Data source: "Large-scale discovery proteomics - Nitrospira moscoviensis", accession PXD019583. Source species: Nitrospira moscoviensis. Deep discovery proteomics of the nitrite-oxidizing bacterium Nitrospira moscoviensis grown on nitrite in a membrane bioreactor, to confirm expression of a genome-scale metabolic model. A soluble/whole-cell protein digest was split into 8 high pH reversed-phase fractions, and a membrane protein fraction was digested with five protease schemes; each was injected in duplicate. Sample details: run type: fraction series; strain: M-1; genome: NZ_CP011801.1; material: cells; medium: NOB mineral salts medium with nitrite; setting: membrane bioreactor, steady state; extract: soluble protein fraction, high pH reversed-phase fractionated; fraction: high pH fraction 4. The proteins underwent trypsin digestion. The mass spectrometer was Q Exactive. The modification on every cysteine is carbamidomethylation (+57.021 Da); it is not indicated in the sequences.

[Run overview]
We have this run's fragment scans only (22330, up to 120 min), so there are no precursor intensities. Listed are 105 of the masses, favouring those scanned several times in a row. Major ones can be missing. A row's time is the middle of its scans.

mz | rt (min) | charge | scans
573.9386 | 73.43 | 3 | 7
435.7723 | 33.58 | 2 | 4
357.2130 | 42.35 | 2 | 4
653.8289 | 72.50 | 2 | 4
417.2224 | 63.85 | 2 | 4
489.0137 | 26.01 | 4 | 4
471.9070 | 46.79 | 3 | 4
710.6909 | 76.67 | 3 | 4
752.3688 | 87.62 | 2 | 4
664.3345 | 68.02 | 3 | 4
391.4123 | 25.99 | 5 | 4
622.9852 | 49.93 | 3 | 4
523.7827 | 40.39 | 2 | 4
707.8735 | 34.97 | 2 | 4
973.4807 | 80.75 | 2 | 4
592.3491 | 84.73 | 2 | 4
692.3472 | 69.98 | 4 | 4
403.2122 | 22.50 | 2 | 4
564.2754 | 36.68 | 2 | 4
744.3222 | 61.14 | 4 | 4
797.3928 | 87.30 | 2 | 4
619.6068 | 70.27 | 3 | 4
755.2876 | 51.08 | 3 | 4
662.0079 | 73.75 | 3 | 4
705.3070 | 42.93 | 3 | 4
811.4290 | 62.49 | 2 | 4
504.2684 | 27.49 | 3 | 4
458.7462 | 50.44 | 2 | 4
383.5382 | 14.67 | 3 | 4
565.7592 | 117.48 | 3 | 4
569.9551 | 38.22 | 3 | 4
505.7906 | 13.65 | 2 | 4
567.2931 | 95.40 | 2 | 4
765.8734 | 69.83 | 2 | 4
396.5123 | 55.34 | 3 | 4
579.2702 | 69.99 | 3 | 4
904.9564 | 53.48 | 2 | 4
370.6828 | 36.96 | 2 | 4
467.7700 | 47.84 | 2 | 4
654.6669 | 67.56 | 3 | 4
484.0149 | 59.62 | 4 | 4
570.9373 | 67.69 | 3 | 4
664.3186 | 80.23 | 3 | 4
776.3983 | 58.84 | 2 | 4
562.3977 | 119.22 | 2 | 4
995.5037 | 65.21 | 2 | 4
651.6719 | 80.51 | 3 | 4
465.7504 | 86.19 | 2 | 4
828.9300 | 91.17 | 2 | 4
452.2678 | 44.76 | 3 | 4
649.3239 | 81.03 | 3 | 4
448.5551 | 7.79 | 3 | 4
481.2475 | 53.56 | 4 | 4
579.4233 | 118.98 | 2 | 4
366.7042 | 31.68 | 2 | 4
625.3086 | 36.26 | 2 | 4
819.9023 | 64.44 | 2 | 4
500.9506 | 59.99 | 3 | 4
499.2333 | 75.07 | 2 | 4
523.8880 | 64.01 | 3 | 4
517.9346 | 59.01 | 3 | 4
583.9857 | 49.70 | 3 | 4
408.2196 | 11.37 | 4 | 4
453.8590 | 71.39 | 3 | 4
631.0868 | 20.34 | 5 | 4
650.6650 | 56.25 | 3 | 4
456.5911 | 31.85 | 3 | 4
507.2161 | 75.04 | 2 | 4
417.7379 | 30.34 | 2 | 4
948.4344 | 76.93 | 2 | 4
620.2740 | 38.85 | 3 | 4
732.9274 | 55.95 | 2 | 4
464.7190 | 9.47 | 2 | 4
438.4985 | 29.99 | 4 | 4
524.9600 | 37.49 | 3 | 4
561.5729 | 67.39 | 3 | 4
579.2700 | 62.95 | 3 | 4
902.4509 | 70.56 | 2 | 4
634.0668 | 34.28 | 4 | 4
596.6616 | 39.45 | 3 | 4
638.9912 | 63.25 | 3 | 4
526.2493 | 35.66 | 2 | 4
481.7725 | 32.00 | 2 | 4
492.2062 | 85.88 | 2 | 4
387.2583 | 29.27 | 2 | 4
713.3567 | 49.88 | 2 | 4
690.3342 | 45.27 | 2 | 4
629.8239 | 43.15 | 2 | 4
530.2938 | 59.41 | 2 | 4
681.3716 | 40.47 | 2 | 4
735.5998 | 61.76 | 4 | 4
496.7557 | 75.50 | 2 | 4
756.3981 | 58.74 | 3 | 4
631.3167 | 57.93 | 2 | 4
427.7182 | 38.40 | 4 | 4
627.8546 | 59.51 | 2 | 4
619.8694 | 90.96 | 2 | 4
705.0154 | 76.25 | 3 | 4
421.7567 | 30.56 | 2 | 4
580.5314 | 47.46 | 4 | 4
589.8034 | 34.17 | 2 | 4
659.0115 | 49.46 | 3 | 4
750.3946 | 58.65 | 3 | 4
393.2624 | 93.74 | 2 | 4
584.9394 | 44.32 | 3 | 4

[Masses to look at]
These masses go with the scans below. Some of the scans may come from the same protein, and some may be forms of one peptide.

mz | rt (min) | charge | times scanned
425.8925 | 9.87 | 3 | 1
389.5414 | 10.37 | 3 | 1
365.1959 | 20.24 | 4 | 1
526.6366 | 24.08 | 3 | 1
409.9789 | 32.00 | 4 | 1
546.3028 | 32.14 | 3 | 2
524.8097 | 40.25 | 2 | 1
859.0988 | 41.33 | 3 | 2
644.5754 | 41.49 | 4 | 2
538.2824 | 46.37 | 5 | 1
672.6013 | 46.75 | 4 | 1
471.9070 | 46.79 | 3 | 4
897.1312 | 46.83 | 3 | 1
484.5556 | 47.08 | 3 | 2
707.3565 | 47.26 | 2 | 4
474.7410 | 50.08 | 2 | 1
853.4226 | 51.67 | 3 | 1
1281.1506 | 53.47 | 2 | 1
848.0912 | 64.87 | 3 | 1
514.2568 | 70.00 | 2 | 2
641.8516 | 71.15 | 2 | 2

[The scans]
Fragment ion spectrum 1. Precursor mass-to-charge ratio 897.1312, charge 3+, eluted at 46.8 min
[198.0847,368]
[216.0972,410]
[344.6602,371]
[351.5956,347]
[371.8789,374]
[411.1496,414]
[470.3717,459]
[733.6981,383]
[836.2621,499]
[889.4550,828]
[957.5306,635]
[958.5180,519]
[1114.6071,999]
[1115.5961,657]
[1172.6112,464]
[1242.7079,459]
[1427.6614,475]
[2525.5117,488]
Ion assignments:
889.4550 y8
1114.6071 y10 +PK
1242.7079 y11 +K
957.5306 y17++
216.0972 b2 +QS
198.0847 b2-H2O
1427.6614 b13-H2O
First choice: QSETQTVLQMADLKPKPATEESKK via the M+2 peak (0.50); alternatively QSETQ[+0.9840]TVLQMADLKPKPATEESKK via the M+1 peak (0.05); alternatively anything else (0.45)
The 1 Da shift has two readings: isotope or deamidation.
From: Putative Nitrite oxidoreductase, cytochrome c containing membrane subunit (NITMOv2_3640, A0A0K2GHE3), if the peptide is right

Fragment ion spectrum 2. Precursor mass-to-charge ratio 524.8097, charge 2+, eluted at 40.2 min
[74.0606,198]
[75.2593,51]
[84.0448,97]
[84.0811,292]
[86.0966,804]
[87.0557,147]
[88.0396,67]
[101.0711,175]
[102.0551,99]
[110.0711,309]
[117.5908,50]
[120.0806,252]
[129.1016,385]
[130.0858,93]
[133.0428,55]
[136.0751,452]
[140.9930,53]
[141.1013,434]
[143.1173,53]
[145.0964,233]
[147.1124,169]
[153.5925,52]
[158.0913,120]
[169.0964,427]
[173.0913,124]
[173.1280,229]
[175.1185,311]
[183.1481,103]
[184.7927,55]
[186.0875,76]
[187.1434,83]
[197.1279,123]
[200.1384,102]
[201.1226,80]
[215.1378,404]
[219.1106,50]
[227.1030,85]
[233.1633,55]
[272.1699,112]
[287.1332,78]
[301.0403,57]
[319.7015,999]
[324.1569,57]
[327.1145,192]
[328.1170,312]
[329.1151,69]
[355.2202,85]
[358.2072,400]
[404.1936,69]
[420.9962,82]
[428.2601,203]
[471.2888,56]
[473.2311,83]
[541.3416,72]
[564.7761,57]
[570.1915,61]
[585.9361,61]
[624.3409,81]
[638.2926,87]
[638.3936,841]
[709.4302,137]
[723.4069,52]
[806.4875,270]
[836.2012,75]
Ion assignments:
175.1185 y1 +R
272.1699 y2 +P
428.2601 y3 +K[+27.9949]
541.3416 y4 +I
638.3936 y5 +P
319.7015 y5++
709.4302 y6 +A
355.2202 y6++
806.4875 y7 +P
158.0913 y1-NH3
102.0551 a1
215.1378 a2
84.0448 immonium E-H2O
86.0966 immonium L/I
First choice: ELPAPIK[+27.9949]PR (0.90)
From: Putative Nitrite oxidoreductase, cytochrome c containing membrane subunit (NITMOv2_3640, A0A0K2GHE3)

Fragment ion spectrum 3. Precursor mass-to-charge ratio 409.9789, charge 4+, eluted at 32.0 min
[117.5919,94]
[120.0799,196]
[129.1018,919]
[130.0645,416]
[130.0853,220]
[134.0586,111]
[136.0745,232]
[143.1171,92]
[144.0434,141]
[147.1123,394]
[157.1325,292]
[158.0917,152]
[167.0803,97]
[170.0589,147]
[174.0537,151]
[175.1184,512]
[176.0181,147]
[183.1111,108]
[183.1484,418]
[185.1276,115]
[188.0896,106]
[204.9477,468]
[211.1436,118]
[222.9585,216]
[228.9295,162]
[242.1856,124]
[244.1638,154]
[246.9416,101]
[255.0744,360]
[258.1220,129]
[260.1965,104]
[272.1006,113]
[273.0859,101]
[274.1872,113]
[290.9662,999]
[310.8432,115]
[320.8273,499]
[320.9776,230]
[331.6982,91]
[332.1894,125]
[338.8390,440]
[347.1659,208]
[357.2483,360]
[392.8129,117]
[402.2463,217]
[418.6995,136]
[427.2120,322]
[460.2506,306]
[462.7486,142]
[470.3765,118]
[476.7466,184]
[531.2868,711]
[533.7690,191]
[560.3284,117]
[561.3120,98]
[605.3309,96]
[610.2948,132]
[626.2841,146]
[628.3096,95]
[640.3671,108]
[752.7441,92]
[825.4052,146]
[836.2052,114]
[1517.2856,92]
Ion assignments:
147.1123 y1 +K
260.1965 y2 +L
357.2483 y3 +P
610.2948 b6
427.2120 b9++ +VSG
476.7466 b10++ +V
533.7690 b11++ +N
129.1018 y1-H2O
130.0853 y1-NH3
242.1856 y2-H2O
418.6995 b9-NH3++
First choice: KGTADHVSGVNLTPLK (0.90)
From: Uncharacterized protein (NITMOv2_3952, A0A0K2GI95)

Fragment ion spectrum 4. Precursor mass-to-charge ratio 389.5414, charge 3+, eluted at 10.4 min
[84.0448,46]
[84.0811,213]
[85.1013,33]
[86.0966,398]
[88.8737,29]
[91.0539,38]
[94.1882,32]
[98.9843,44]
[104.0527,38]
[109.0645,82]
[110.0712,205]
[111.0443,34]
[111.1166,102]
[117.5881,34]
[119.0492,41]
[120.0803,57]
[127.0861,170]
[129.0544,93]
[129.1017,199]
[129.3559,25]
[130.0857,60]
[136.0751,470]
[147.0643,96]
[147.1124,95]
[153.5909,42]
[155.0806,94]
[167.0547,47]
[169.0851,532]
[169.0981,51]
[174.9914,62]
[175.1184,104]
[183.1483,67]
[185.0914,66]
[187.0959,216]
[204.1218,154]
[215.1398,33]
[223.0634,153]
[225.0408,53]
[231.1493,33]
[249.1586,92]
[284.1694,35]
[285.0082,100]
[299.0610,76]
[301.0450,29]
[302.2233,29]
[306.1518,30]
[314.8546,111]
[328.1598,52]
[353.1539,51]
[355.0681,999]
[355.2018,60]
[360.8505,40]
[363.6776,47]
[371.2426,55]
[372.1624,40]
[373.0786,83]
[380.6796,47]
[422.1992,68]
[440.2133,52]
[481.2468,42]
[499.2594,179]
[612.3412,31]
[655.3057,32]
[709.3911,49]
Ion assignments:
147.1124 y1 +K
284.1694 y2 +H
499.2594 y5 +GTG
612.3412 y6 +I
709.3911 y7 +P
355.2018 y7++
155.0806 b2 +GP
129.1017 y1-H2O
130.0857 y1-NH3
481.2468 y5-H2O
440.2133 b5-H2O
127.0861 a2
353.1539 internal GTGH
84.0811 immonium K-NH3
86.0966 immonium L/I
110.0712 immonium H
First choice: GPTTTPIGTGHK (0.99)
From: Isocitrate dehydrogenase [NAD] catalytic subunit 5, mitochondrial (IDH, A0A0K2GFJ5)

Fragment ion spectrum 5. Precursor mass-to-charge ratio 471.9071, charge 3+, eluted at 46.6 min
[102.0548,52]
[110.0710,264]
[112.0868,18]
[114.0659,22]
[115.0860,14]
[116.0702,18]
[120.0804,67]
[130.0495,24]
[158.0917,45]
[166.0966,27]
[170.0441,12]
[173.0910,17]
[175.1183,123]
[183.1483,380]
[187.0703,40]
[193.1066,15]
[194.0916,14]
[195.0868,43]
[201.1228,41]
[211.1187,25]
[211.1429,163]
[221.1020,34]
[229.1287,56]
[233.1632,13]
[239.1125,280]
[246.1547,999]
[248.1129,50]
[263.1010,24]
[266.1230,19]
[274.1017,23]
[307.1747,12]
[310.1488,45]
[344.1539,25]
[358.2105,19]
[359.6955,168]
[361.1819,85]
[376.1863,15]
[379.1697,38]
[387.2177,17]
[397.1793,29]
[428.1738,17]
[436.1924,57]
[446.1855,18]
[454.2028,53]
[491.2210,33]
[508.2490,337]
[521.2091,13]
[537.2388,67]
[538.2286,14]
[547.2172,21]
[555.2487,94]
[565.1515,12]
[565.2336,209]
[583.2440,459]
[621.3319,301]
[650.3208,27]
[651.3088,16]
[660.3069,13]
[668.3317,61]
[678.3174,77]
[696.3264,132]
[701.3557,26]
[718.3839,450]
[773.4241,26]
Ion assignments:
175.1183 y1 +R
246.1547 y2 +A
361.1819 y3 +D
508.2490 y4 +F
621.3319 y5 +L
718.3839 y6 +P
359.6955 y6++
239.1125 b2 +HT
310.1488 b3 +A
397.1793 b4 +S
454.2028 b5 +G
583.2440 b6 +E
696.3264 b7 +L
158.0917 y1-NH3
229.1287 y2-NH3
344.1539 y3-NH3
491.2210 y4-NH3
701.3557 y6-NH3
221.1020 b2-H2O
379.1697 b4-H2O
436.1924 b5-H2O
565.2336 b6-H2O
678.3174 b7-H2O
211.1187 a2
555.2487 a6
668.3317 a7
173.0910 internal TA
183.1483 internal LP-CO
187.0703 internal GE
211.1429 internal LP
263.1010 internal FD
274.1017 internal SGE
358.2105 internal PLF
376.1863 internal LFD
102.0548 immonium E
110.0710 immonium H
112.0868 immonium R-NH3
120.0804 immonium F
First choice: HTASGELPLFDAR (0.99)
From: Putative Nitrite oxidoreductase, cytochrome c containing membrane subunit (NITMOv2_3640, A0A0K2GHE3)

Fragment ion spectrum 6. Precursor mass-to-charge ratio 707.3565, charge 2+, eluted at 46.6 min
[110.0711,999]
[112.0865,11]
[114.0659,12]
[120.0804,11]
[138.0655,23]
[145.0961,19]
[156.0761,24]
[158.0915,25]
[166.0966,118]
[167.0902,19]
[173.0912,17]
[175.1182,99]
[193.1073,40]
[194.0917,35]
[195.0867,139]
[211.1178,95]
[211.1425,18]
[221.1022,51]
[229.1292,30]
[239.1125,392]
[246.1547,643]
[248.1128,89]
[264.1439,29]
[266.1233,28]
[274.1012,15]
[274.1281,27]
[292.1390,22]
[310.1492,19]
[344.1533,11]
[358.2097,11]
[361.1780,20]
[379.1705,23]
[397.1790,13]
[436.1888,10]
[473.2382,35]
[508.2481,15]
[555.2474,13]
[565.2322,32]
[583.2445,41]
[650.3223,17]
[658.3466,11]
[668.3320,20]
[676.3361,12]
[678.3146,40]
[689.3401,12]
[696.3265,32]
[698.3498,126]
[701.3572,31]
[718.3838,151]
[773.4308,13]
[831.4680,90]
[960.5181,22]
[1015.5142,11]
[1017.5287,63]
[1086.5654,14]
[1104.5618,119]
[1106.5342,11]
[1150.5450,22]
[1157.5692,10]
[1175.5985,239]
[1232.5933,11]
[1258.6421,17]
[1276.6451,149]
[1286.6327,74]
The same neutral mass as scan 5, in a different charge state and at about the same time. Recurring here: that scan's b4, b6, b7, y1, y2, y3, y4 and y6.
Ion assignments:
175.1182 y1 +R
246.1547 y2 +A
361.1780 y3 +D
508.2481 y4 +F
718.3838 y6 +PL
831.4680 y7 +L
960.5181 y8 +E
1017.5287 y9 +G
1104.5618 y10 +S
1175.5985 y11 +A
1276.6451 y12 +T
239.1125 b2 +HT
310.1492 b3 +A
397.1790 b4 +S
583.2445 b6 +GE
696.3265 b7 +L
158.0915 y1-NH3
229.1292 y2-NH3
344.1533 y3-NH3
701.3572 y6-NH3
1258.6421 y12-H2O
221.1022 b2-H2O
292.1390 b3-H2O
379.1705 b4-H2O
436.1888 b5-H2O
565.2322 b6-H2O
678.3146 b7-H2O
1150.5450 b11-H2O
211.1178 a2
555.2474 a6
668.3320 a7
698.3498 prec-H2O++
145.0961 internal TA-CO
173.0912 internal TA
211.1425 internal LP
274.1012 internal SGE
358.2097 internal PLF
473.2382 internal PLFD
110.0711 immonium H
112.0865 immonium R-NH3
120.0804 immonium F
First choice: HTASGELPLFDAR (0.99)
From: Putative Nitrite oxidoreductase, cytochrome c containing membrane subunit (NITMOv2_3640, A0A0K2GHE3)

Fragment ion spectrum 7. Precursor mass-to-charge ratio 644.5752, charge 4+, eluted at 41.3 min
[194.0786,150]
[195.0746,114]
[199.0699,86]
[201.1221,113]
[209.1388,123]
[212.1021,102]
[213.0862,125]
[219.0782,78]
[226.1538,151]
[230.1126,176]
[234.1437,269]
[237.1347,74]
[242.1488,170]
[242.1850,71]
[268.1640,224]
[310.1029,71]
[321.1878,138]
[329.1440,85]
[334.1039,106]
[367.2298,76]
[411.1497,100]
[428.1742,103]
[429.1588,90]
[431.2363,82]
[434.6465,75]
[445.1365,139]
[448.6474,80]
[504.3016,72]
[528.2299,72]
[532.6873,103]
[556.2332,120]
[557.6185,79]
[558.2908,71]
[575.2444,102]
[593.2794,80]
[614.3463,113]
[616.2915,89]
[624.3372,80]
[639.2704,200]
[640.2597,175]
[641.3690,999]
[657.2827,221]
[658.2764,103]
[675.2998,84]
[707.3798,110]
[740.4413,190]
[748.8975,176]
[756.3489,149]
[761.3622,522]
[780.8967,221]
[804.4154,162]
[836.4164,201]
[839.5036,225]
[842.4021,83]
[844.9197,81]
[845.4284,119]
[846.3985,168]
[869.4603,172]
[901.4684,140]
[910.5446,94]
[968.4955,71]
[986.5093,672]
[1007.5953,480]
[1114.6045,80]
Ion assignments:
234.1437 y2 +SK
593.2794 y5 +TEE
761.3622 y7 +PA
986.5093 y9 +PK
1114.6045 y10 +K
614.3463 y11++ +L
707.3798 y13++ +AD
780.8967 y14++ +M[+15.9949]
844.9197 y15++ +Q
901.4684 y16++ +L
968.4955 y9-H2O
748.8975 y14-CH4SO++
836.4164 y15-NH3++
199.0699 b2-NH3
428.1742 b4-H2O
429.1588 b4-NH3
556.2332 b5-H2O
657.2827 b6-H2O
756.3489 b7-H2O
334.1039 internal M[+15.9949]AD
528.2299 internal PATEE
845.4284 y15++ iso1
First choice: QSETQTVLQM[+15.9949]ADLKPKPATEESK (0.99)
From: Putative Nitrite oxidoreductase, cytochrome c containing membrane subunit (NITMOv2_3640, A0A0K2GHE3)

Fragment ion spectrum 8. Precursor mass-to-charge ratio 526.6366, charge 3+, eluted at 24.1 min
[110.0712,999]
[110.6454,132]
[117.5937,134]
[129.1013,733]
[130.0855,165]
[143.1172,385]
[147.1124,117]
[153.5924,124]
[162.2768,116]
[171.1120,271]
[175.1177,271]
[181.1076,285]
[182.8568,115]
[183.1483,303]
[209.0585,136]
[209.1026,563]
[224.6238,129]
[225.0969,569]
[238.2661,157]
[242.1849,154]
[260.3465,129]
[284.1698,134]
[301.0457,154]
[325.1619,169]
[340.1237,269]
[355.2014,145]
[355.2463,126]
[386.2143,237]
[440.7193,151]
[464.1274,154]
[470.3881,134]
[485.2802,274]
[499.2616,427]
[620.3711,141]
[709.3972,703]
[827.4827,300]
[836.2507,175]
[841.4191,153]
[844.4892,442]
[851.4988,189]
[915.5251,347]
Compared with scan 4, the neutral mass is about 411.29 Da heavier. The peaks in common include scan 4's y1, y2, y5, y7 and y7++.
Ion assignments:
147.1124 y1 +K
284.1698 y2 +H
499.2616 y5 +GTG
709.3972 y7 +PI
355.2014 y7++
171.1120 b2 +VA
129.1013 y1-H2O
130.0855 y1-NH3
851.4988 b9-H2O
143.1172 a2
110.0712 immonium H
First choice: VALKGPTTTPIGTGHK (0.90)
From: Isocitrate dehydrogenase [NAD] catalytic subunit 5, mitochondrial (IDH, A0A0K2GFJ5)

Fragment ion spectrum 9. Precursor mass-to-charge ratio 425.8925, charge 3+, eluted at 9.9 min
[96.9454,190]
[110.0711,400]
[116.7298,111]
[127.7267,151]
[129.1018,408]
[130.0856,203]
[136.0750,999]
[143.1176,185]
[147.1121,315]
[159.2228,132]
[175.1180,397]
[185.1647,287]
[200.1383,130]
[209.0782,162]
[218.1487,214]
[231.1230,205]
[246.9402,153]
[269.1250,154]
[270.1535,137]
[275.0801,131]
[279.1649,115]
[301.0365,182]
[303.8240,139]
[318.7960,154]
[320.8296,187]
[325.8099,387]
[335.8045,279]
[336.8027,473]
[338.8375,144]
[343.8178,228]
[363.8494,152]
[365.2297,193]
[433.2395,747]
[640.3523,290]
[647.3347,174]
Ion assignments:
147.1121 y1 +K
218.1487 y2 +A
433.2395 y5 +GGT
647.3347 y7 +DV
365.2297 b3 +KHV
129.1018 y1-H2O
130.0856 y1-NH3
200.1383 y2-H2O
110.0711 immonium H
136.0750 immonium Y
First choice: KHVTYDVGGTAK (0.90)
From: Isocitrate dehydrogenase [NAD] catalytic subunit 5, mitochondrial (IDH, A0A0K2GFJ5)

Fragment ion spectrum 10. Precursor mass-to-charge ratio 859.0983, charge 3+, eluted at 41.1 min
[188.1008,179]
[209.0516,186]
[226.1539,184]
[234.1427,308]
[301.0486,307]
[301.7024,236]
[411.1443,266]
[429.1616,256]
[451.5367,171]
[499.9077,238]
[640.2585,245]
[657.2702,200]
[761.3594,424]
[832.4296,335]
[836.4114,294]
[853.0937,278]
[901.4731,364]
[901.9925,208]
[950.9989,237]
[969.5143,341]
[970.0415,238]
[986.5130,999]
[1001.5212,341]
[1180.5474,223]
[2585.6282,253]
Same neutral mass as scan 7, in a different charge state and at about the same time. The peaks in common include scan 7's y2, y7, y9 and y16++.
Ion assignments:
234.1427 y2 +SK
761.3594 y7
986.5130 y9 +PK
901.4731 y16++
950.9989 y17++ +V
1001.5212 y18++ +T
836.4114 y15-NH3++
429.1616 b4-NH3
657.2702 b6-H2O
188.1008 a2
853.0937 prec-H2O+++
226.1539 internal KP
First choice: QSETQTVLQM[+15.9949]ADLKPKPATEESK (0.90)
From: Putative Nitrite oxidoreductase, cytochrome c containing membrane subunit (NITMOv2_3640, A0A0K2GHE3)

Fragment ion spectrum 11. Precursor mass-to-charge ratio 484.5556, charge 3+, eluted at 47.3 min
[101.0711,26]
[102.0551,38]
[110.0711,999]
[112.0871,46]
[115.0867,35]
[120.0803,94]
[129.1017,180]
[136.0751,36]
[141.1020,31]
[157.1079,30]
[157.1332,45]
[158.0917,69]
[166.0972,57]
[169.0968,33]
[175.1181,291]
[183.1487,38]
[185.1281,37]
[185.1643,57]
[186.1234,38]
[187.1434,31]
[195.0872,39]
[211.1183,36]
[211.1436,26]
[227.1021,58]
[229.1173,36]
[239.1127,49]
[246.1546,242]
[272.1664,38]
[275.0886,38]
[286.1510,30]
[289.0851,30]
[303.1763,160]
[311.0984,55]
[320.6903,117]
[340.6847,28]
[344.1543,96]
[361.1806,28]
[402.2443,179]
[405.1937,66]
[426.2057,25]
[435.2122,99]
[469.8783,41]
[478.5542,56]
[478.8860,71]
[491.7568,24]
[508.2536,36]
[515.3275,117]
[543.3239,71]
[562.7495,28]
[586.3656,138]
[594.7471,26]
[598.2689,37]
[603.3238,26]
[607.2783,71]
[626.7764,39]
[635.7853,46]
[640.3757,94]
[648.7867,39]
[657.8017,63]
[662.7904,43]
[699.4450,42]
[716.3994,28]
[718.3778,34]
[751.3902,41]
Compared with scan 5, the neutral mass is about 37.95 Da heavier. Recurring here: that scan's b2, y1, y2, y3, y4 and y6.
Ion assignments:
175.1181 y1 +R
246.1546 y2 +A
361.1806 y3 +D
508.2536 y4 +F
718.3778 y6 +PL
607.2783 y11++
657.8017 y12++ +T
239.1127 b2 +HT
311.0984 b6++
157.1079 y1-H2O
158.0917 y1-NH3
344.1543 y3-NH3
603.3238 y5-H2O
562.7495 y10-H2O++
598.2689 y11-H2O++
648.7867 y12-H2O++
594.7471 b11-H2O++
211.1183 a2
478.5542 prec-H2O+++
478.8860 prec-NH3+++
183.1487 internal LP-CO
211.1436 internal LP
110.0711 immonium H
112.0871 immonium R-NH3
120.0803 immonium F
First choice: HTASGELPLFDAR + a calcium ion in place of two protons (+37.947 Da) (site open) (0.90)
From: Putative Nitrite oxidoreductase, cytochrome c containing membrane subunit (NITMOv2_3640, A0A0K2GHE3)

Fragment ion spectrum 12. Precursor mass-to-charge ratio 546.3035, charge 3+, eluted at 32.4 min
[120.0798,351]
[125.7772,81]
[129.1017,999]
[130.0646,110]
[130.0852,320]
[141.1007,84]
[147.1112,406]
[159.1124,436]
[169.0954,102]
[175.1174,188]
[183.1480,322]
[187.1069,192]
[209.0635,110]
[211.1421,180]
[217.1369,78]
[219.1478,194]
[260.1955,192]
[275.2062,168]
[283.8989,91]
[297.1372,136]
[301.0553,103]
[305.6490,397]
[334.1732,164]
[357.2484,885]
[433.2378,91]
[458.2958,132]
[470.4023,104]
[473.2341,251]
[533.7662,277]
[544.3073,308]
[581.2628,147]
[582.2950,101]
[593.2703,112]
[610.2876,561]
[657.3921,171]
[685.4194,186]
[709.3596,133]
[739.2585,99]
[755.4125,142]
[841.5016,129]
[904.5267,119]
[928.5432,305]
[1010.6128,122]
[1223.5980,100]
The same neutral mass as scan 3, at another charge and at about the same time. Shared peaks include that scan's b6, b11++, y1, y2 and y3.
Ion assignments:
147.1112 y1 +K
260.1955 y2 +L
357.2484 y3 +P
458.2958 y4 +T
685.4194 y6 +NL
841.5016 y8 +GV
928.5432 y9 +S
473.2341 b5
610.2876 b6 +H
305.6490 b6++
709.3596 b7 +V
533.7662 b11++
129.1017 y1-H2O
130.0852 y1-NH3
169.0954 b2-NH3
593.2703 b6-NH3
297.1372 b6-NH3++
582.2950 a6
159.1124 internal VS-CO
183.1480 internal PL-CO
187.1069 internal VS
211.1421 internal PL
First choice: KGTADHVSGVNLTPLK (0.99)
From: Uncharacterized protein (NITMOv2_3952, A0A0K2GI95)

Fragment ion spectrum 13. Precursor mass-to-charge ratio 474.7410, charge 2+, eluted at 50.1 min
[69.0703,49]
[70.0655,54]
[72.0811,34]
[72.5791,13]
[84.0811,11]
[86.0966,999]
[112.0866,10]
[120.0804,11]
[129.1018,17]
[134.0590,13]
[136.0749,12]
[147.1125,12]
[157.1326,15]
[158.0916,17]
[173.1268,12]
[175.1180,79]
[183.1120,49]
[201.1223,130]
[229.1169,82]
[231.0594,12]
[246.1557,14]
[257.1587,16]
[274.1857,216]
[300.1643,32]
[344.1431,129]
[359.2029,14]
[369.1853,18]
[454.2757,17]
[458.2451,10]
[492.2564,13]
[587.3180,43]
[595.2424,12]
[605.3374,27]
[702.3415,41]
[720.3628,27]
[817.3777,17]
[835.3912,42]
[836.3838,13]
Ion assignments:
175.1180 y1 +R
274.1857 y2 +V
492.2564 y3 +W[+31.9898]
605.3374 y4 +I
720.3628 y5 +D
835.3912 y6 +D
229.1169 b2 +ID
344.1431 b3 +D
158.0916 y1-NH3
257.1587 y2-NH3
817.3777 y6-H2O
201.1223 a2
231.0594 internal DD
72.0811 immonium V
86.0966 immonium L/I
112.0866 immonium R-NH3
First choice: IDDIW[+31.9898]VR (0.90)
From: Putative Nitrite oxidoreductase, cytochrome c containing membrane subunit (NITMOv2_3640, A0A0K2GHE3)

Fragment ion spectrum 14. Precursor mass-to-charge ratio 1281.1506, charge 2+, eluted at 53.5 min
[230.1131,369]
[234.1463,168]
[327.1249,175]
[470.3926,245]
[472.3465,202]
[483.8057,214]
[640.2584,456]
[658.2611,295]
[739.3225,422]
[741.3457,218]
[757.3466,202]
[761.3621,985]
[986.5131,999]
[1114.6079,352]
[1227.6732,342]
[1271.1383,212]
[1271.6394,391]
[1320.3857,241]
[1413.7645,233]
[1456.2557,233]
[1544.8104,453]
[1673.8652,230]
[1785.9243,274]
Ion assignments:
234.1463 y2 +SK
761.3621 y7
986.5131 y9 +PK
1114.6079 y10 +K
1227.6732 y11 +L
1413.7645 y13 +AD
1544.8104 y14 +M
1785.9243 y16 +LQ
327.1249 b3-H2O
658.2611 b6-NH3
757.3466 b7-NH3
1271.1383 prec-H2O++
1271.6394 prec-NH3++
230.1131 internal TQ
First choice: QSETQTVLQMADLKPKPATEESK via the M+2 peak (0.90)
From: Putative Nitrite oxidoreductase, cytochrome c containing membrane subunit (NITMOv2_3640, A0A0K2GHE3)

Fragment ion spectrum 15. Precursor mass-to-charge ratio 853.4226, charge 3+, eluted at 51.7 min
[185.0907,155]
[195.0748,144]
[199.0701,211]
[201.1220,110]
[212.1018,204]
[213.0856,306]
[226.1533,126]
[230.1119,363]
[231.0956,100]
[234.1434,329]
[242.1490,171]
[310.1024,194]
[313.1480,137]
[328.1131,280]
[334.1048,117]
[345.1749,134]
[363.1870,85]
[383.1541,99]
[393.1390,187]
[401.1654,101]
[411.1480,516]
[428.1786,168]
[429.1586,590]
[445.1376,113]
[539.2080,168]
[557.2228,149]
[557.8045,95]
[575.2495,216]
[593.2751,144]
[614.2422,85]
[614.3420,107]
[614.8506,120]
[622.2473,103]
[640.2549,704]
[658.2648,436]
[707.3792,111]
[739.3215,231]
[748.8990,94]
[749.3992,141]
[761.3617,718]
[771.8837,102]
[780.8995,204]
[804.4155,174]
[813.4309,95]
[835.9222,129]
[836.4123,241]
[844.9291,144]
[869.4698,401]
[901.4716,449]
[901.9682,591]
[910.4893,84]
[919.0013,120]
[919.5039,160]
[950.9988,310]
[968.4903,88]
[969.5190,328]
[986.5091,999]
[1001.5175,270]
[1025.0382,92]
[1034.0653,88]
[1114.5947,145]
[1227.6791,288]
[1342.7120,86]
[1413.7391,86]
Compared with scan 7, the neutral mass is about 17.03 Da lighter. Recurring here: that scan's y7, y9, y10, y11++, y13++, y14++, y15++ and y16++.
Ion assignments:
234.1434 y2 +SK
363.1870 y3 +E
593.2751 y5 +TE
761.3617 y7 +PA
986.5091 y9 +PK
1114.5947 y10 +K
557.8045 y10++
1227.6791 y11 +L
614.3420 y11++
1342.7120 y12 +D
1413.7391 y13 +A
707.3792 y13++
780.8995 y14++ +M[+15.9949]
844.9291 y15++ +Q
901.4716 y16++ +L
950.9988 y17++ +V
1001.5175 y18++ +T
199.0701 b2 +[-17.0265]-QS
328.1131 b3 +E
429.1586 b4 +T
557.2228 b5 +Q
658.2648 b6 +T
345.1749 y3-H2O
968.4903 y9-H2O
748.8990 y14-CH4SO++
771.8837 y14-H2O++
835.9222 y15-H2O++
836.4123 y15-NH3++
869.4698 y16-CH4SO++
919.0013 y17-CH4SO++
969.5190 y18-CH4SO++
310.1024 b3-H2O
411.1480 b4-H2O
539.2080 b5-H2O
640.2549 b6-H2O
739.3215 b7-H2O
401.1654 a4
201.1220 internal TV
212.1018 internal TQ-H2O
213.0856 internal ET-H2O
226.1533 internal KP
230.1119 internal TQ
231.0956 internal ET
242.1490 internal LQ
334.1048 internal M[+15.9949]AD
749.3992 y14-CH4SO++ iso1
901.9682 y16++ iso1
919.5039 y17-CH4SO++ iso1
First choice: [-17.0265]-QSETQTVLQM[+15.9949]ADLKPKPATEESK (0.99)
From: Putative Nitrite oxidoreductase, cytochrome c containing membrane subunit (NITMOv2_3640, A0A0K2GHE3)

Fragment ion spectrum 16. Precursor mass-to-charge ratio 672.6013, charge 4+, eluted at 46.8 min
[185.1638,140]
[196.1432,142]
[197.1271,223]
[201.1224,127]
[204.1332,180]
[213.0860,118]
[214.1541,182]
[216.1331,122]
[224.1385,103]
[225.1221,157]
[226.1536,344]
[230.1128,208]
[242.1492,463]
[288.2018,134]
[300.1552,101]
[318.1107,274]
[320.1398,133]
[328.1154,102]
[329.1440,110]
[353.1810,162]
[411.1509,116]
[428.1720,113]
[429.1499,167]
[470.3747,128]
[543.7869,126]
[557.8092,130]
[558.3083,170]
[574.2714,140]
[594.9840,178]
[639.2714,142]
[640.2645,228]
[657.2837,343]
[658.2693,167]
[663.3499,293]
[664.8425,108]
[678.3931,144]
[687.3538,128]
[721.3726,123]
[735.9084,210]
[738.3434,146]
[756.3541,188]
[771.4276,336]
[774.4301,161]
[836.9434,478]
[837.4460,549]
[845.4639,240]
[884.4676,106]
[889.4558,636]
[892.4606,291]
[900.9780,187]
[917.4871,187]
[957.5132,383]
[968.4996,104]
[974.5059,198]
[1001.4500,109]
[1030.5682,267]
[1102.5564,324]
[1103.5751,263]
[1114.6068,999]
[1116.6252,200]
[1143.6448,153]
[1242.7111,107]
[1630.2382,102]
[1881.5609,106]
Compared with scan 7, this peptide measures about 112.10 Da heavier. Shifted by that mass, divided by the ion's charge: scan 7's y14++ to 836.9434 (y15++ here), y15++ to 900.9780 (y16++ here), y16++ to 957.5132 (y17++ here).
Ion assignments:
721.3726 y6
889.4558 y8 +PA
1114.6068 y10 +PK
557.8092 y10++
1242.7111 y11 +K
678.3931 y12++ +L
735.9084 y13++ +D
771.4276 y14++ +A
836.9434 y15++ +M
558.3083 y15+++
900.9780 y16++ +Q
957.5132 y17++ +L
892.4606 y16-NH3++
328.1154 b3-NH3
428.1720 b4-H2O
657.2837 b6-H2O
658.2693 b6-NH3
756.3541 b7-H2O
300.1552 internal ADL
318.1107 internal MAD
837.4460 y15++ iso1
First choice: QSETQTVLQMADLKPKPATEESKK (0.90)
From: Putative Nitrite oxidoreductase, cytochrome c containing membrane subunit (NITMOv2_3640, A0A0K2GHE3)

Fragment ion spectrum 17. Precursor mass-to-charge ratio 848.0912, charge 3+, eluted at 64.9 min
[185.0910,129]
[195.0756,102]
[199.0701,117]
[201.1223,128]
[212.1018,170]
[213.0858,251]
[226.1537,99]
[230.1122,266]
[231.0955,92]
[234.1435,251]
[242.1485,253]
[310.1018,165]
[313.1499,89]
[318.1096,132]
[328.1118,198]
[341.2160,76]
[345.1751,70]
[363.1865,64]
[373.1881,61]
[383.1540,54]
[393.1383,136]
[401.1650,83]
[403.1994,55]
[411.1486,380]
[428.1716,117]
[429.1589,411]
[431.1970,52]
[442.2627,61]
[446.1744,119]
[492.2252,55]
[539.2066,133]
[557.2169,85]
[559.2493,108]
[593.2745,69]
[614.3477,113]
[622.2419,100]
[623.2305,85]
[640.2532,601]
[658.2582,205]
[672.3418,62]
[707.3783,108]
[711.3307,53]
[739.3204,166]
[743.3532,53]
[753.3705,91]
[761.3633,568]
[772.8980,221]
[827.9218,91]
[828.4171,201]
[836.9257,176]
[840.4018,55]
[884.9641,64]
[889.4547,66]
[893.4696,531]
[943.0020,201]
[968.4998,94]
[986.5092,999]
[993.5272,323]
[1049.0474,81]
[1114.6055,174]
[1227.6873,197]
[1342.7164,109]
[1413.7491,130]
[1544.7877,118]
Compared with scan 15, this peptide measures about 15.99 Da lighter. The peaks in common include scan 15's y7, y9, y10, y11, y11++, y12, y13 and y13++. Moved by the same mass, divided by the ion's charge: that scan's y14++ to 772.8980, y15++ to 836.9257, y16++ to 893.4696, y17++ to 943.0020, y18++ to 993.5272.
Ion assignments:
234.1435 y2 +SK
363.1865 y3 +E
492.2252 y4 +E
593.2745 y5 +T
761.3633 y7 +PA
889.4547 y8 +K
986.5092 y9 +P
1114.6055 y10 +K
1227.6873 y11 +L
614.3477 y11++
1342.7164 y12 +D
1413.7491 y13 +A
707.3783 y13++
1544.7877 y14 +M
772.8980 y14++
836.9257 y15++ +Q
893.4696 y16++ +L
943.0020 y17++ +V
993.5272 y18++ +T
199.0701 b2 +[-17.0265]-QS
328.1118 b3 +E
429.1589 b4 +T
557.2169 b5 +Q
658.2582 b6 +T
345.1751 y3-H2O
743.3532 y7-H2O
968.4998 y9-H2O
827.9218 y15-H2O++
828.4171 y15-NH3++
884.9641 y16-NH3++
1049.0474 y19-NH3++
310.1018 b3-H2O
411.1486 b4-H2O
539.2066 b5-H2O
640.2532 b6-H2O
739.3204 b7-H2O
401.1650 a4
201.1223 internal TV
212.1018 internal TQ-H2O
213.0858 internal ET-H2O
226.1537 internal KP
230.1122 internal TQ
231.0955 internal ET
242.1485 internal LQ
318.1096 internal MAD
341.2160 internal VLQ
373.1881 internal LQM
442.2627 internal QTVL
First choice: [-17.0265]-QSETQTVLQMADLKPKPATEESK (0.99)
From: Putative Nitrite oxidoreductase, cytochrome c containing membrane subunit (NITMOv2_3640, A0A0K2GHE3)

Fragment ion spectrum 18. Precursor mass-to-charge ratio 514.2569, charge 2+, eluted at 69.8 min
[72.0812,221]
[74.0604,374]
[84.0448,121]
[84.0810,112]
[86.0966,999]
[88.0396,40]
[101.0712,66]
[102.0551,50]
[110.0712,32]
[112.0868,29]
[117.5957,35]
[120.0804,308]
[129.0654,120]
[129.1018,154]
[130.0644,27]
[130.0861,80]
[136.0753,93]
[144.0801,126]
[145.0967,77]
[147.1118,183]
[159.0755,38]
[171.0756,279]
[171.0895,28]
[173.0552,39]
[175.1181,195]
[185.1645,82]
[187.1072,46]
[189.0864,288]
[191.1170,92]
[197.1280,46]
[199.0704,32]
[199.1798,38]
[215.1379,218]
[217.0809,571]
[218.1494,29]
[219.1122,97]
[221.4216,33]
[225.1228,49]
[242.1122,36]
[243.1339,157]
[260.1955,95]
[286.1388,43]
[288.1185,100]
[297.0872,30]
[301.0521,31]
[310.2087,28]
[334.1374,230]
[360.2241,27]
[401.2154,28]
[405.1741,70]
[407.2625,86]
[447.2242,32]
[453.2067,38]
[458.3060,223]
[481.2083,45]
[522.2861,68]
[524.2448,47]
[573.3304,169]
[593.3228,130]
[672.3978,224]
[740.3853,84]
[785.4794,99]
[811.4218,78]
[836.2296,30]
Ion assignments:
147.1118 y1 +K
260.1955 y2 +L
407.2625 y3 +F
522.2861 y4 +D
593.3228 y5 +A
740.3853 y6 +F
811.4218 y7 +A
217.0809 b2 +TD
288.1185 b3 +A
129.1018 y1-H2O
130.0861 y1-NH3
199.0704 b2-H2O
74.0604 a1
189.0864 a2
191.1170 internal AF-CO
219.1122 internal AF
334.1374 internal DAF
405.1741 internal DAFA
447.2242 internal ADFL
481.2083 internal FADF
84.0810 immonium K-NH3
86.0966 immonium L/I
88.0396 immonium D
120.0804 immonium F
First choice: TDAFADFLK (0.99)
From: Uncharacterized protein (NITMOv2_0240, A0A0K2G737)
Likely also present: ELIVDGLLR (2+), giving y1 175.1181, b2 243.1339, y4 458.3060, y5 573.3304, y6 672.3978, y7 785.4794

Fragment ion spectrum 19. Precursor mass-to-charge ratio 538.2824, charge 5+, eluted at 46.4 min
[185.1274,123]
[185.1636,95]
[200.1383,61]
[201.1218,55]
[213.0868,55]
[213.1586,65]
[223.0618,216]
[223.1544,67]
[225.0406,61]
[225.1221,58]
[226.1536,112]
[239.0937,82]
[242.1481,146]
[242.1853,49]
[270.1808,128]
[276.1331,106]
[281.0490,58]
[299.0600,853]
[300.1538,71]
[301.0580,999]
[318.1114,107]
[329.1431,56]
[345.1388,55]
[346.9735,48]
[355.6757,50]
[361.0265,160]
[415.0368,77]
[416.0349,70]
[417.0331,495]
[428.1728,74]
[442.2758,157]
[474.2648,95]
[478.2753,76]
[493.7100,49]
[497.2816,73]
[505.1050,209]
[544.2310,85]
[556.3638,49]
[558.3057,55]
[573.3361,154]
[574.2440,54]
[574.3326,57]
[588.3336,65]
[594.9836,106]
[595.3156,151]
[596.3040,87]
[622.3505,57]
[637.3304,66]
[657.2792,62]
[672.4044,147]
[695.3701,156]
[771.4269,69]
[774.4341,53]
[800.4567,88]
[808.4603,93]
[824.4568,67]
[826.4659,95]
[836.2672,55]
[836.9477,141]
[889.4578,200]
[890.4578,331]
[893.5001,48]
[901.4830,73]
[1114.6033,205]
The same neutral mass as scan 16, at another charge and at about the same time. The peaks in common include that scan's y8, y10, y14++, y15++ and y15+++.
Ion assignments:
889.4578 y8
1114.6033 y10 +PK
771.4269 y14++
836.9477 y15++ +M
558.3057 y15+++
345.1388 b3 +QSE
574.2440 b5 +TQ
428.1728 b4-H2O
657.2792 b6-H2O
First choice: QSETQTVLQMADLKPKPATEESKK (0.90)
From: Putative Nitrite oxidoreductase, cytochrome c containing membrane subunit (NITMOv2_3640, A0A0K2GHE3)

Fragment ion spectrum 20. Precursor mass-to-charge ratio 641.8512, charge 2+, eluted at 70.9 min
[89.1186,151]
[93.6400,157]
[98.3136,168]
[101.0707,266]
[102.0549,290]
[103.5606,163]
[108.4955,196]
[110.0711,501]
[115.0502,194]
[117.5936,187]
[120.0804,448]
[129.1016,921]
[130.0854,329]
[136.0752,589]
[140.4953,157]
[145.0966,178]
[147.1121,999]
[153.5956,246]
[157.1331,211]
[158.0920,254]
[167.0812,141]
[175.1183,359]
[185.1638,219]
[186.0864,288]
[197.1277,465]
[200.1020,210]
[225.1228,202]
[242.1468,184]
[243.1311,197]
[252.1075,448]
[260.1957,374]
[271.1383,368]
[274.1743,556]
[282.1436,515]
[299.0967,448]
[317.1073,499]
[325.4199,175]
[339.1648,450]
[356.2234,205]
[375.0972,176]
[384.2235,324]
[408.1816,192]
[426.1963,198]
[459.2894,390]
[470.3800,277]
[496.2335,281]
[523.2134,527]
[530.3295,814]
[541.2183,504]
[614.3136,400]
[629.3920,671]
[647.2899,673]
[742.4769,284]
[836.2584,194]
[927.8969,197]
Ion assignments:
147.1121 y1 +K
260.1957 y2 +I
459.2894 y5 +GAA
530.3295 y6 +A
629.3920 y7 +V
742.4769 y8 +L
225.1228 b2 +[-17.0265]-QI
282.1436 b3 +G
339.1648 b4 +G
426.1963 b5 +S
541.2183 b6 +D
129.1016 y1-H2O
130.0854 y1-NH3
408.1816 b5-H2O
523.2134 b6-H2O
197.1277 a2
200.1020 internal AGA
271.1383 internal AGAA
317.1073 internal GGSD
101.0707 immonium Q
First choice: [-17.0265]-QIGGSDLVAGAAIK (0.99)
From: Uncharacterized protein (NITMOv2_3952, A0A0K2GI95)

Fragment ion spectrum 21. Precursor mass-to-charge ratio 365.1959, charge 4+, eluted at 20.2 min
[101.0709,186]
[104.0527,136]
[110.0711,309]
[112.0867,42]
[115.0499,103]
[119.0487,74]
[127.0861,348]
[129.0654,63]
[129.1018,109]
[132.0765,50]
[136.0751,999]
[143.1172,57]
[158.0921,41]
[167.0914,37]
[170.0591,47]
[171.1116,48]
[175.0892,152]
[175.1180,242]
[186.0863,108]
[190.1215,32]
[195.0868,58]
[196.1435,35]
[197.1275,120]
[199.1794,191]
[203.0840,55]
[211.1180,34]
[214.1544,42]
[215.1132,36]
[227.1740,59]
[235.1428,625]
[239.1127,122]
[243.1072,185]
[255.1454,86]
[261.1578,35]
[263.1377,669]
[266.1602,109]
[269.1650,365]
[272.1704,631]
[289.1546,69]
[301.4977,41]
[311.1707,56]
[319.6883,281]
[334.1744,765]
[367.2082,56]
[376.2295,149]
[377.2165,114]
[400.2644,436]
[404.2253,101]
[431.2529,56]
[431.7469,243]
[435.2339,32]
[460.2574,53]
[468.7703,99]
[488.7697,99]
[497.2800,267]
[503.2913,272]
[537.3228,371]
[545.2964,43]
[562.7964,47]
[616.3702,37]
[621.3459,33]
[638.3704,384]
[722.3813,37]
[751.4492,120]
Ion assignments:
175.1180 y1 +R
272.1704 y2 +P
400.2644 y3 +K
537.3228 y4 +H
269.1650 y4++
638.3704 y5 +T
319.6883 y5++
751.4492 y6 +I
376.2295 y6++
468.7703 y8++ +GQ
497.2800 y9++ +G
562.7964 y10++ +M
263.1377 b2 +YV
334.1744 b3 +A
158.0921 y1-NH3
255.1454 y2-NH3
621.3459 y5-NH3
431.2529 y7-H2O++
431.7469 y7-NH3++
460.2574 y8-NH3++
488.7697 y9-NH3++
235.1428 a2
115.0499 internal GG
143.1172 internal VA-CO
171.1116 internal VA
175.0892 internal AM-CO
186.0863 internal GQ
203.0840 internal AM
211.1180 internal TH-CO
239.1127 internal TH
243.1072 internal GGQ
266.1602 internal HK
367.2082 internal THK
101.0709 immonium Q
104.0527 immonium M
110.0711 immonium H
112.0867 immonium R-NH3
136.0751 immonium Y
First choice: YVAMGGQITHKPR (0.99)
From: Putative Nitrite oxidoreductase, cytochrome c containing membrane subunit (NITMOv2_3640, A0A0K2GHE3)

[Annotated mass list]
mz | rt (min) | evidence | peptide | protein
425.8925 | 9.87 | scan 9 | KHVTYDVGGTAK | IDH
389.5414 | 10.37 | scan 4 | GPTTTPIGTGHK | IDH
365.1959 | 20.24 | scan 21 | YVAMGGQITHKPR | Putative Nitrite oxidoreductase, cytochrome c containing membrane subunit (A0A0K2GHE3)
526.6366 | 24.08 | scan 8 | VALKGPTTTPIGTGHK | IDH
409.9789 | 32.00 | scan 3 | KGTADHVSGVNLTPLK | Uncharacterized protein (A0A0K2GI95)
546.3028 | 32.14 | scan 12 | KGTADHVSGVNLTPLK | Uncharacterized protein (A0A0K2GI95)
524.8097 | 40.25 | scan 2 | ELPAPIK[+27.9949]PR | Putative Nitrite oxidoreductase, cytochrome c containing membrane subunit (A0A0K2GHE3)
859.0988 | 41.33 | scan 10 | QSETQTVLQM[+15.9949]ADLKPKPATEESK | Putative Nitrite oxidoreductase, cytochrome c containing membrane subunit (A0A0K2GHE3)
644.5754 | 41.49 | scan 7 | QSETQTVLQM[+15.9949]ADLKPKPATEESK | Putative Nitrite oxidoreductase, cytochrome c containing membrane subunit (A0A0K2GHE3)
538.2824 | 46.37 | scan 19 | QSETQTVLQMADLKPKPATEESKK | Putative Nitrite oxidoreductase, cytochrome c containing membrane subunit (A0A0K2GHE3)
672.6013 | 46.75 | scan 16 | QSETQTVLQMADLKPKPATEESKK | Putative Nitrite oxidoreductase, cytochrome c containing membrane subunit (A0A0K2GHE3)
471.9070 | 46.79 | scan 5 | HTASGELPLFDAR | Putative Nitrite oxidoreductase, cytochrome c containing membrane subunit (A0A0K2GHE3)
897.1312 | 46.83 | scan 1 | QSETQTVLQMADLKPKPATEESKK via the M+2 peak (uncertain) | Putative Nitrite oxidoreductase, cytochrome c containing membrane subunit (A0A0K2GHE3), if the peptide is right
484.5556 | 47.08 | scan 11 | HTASGELPLFDAR + a calcium ion in place of two protons (+37.947 Da) (site open) | Putative Nitrite oxidoreductase, cytochrome c containing membrane subunit (A0A0K2GHE3)
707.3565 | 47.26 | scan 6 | HTASGELPLFDAR | Putative Nitrite oxidoreductase, cytochrome c containing membrane subunit (A0A0K2GHE3)
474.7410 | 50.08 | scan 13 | IDDIW[+31.9898]VR | Putative Nitrite oxidoreductase, cytochrome c containing membrane subunit (A0A0K2GHE3)
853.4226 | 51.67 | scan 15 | [-17.0265]-QSETQTVLQM[+15.9949]ADLKPKPATEESK | Putative Nitrite oxidoreductase, cytochrome c containing membrane subunit (A0A0K2GHE3)
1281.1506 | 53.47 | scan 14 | QSETQTVLQMADLKPKPATEESK via the M+2 peak | Putative Nitrite oxidoreductase, cytochrome c containing membrane subunit (A0A0K2GHE3)
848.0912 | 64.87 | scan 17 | [-17.0265]-QSETQTVLQMADLKPKPATEESK | Putative Nitrite oxidoreductase, cytochrome c containing membrane subunit (A0A0K2GHE3)
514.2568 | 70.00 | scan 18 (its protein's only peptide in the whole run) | TDAFADFLK | Uncharacterized protein (A0A0K2G737) (rests on one peptide)
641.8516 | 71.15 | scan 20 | [-17.0265]-QIGGSDLVAGAAIK | Uncharacterized protein (A0A0K2GI95)

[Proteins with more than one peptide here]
- Scans 2, 5, 6, 7, 10, 11, 13, 14, 15, 16, 17, 19 and 21: 6 peptides of Putative Nitrite oxidoreductase, cytochrome c containing membrane subunit (NITMOv2_3640, A0A0K2GHE3). These scans cover residues 99-111, 166-189, 334-346, 352-358 and 432-440 of its 591 residues. Scan 1 may belong here too.
- Scans 3, 12 and 20: 2 peptides of Uncharacterized protein (NITMOv2_3952, A0A0K2GI95). These scans cover residues 49-64 and 88-101 of its 119 residues.
- Scans 4, 8 and 9: 3 peptides of Isocitrate dehydrogenase [NAD] catalytic subunit 5, mitochondrial (IDH, A0A0K2GFJ5). These scans cover residues 65-80 and 310-321 of its 337 residues.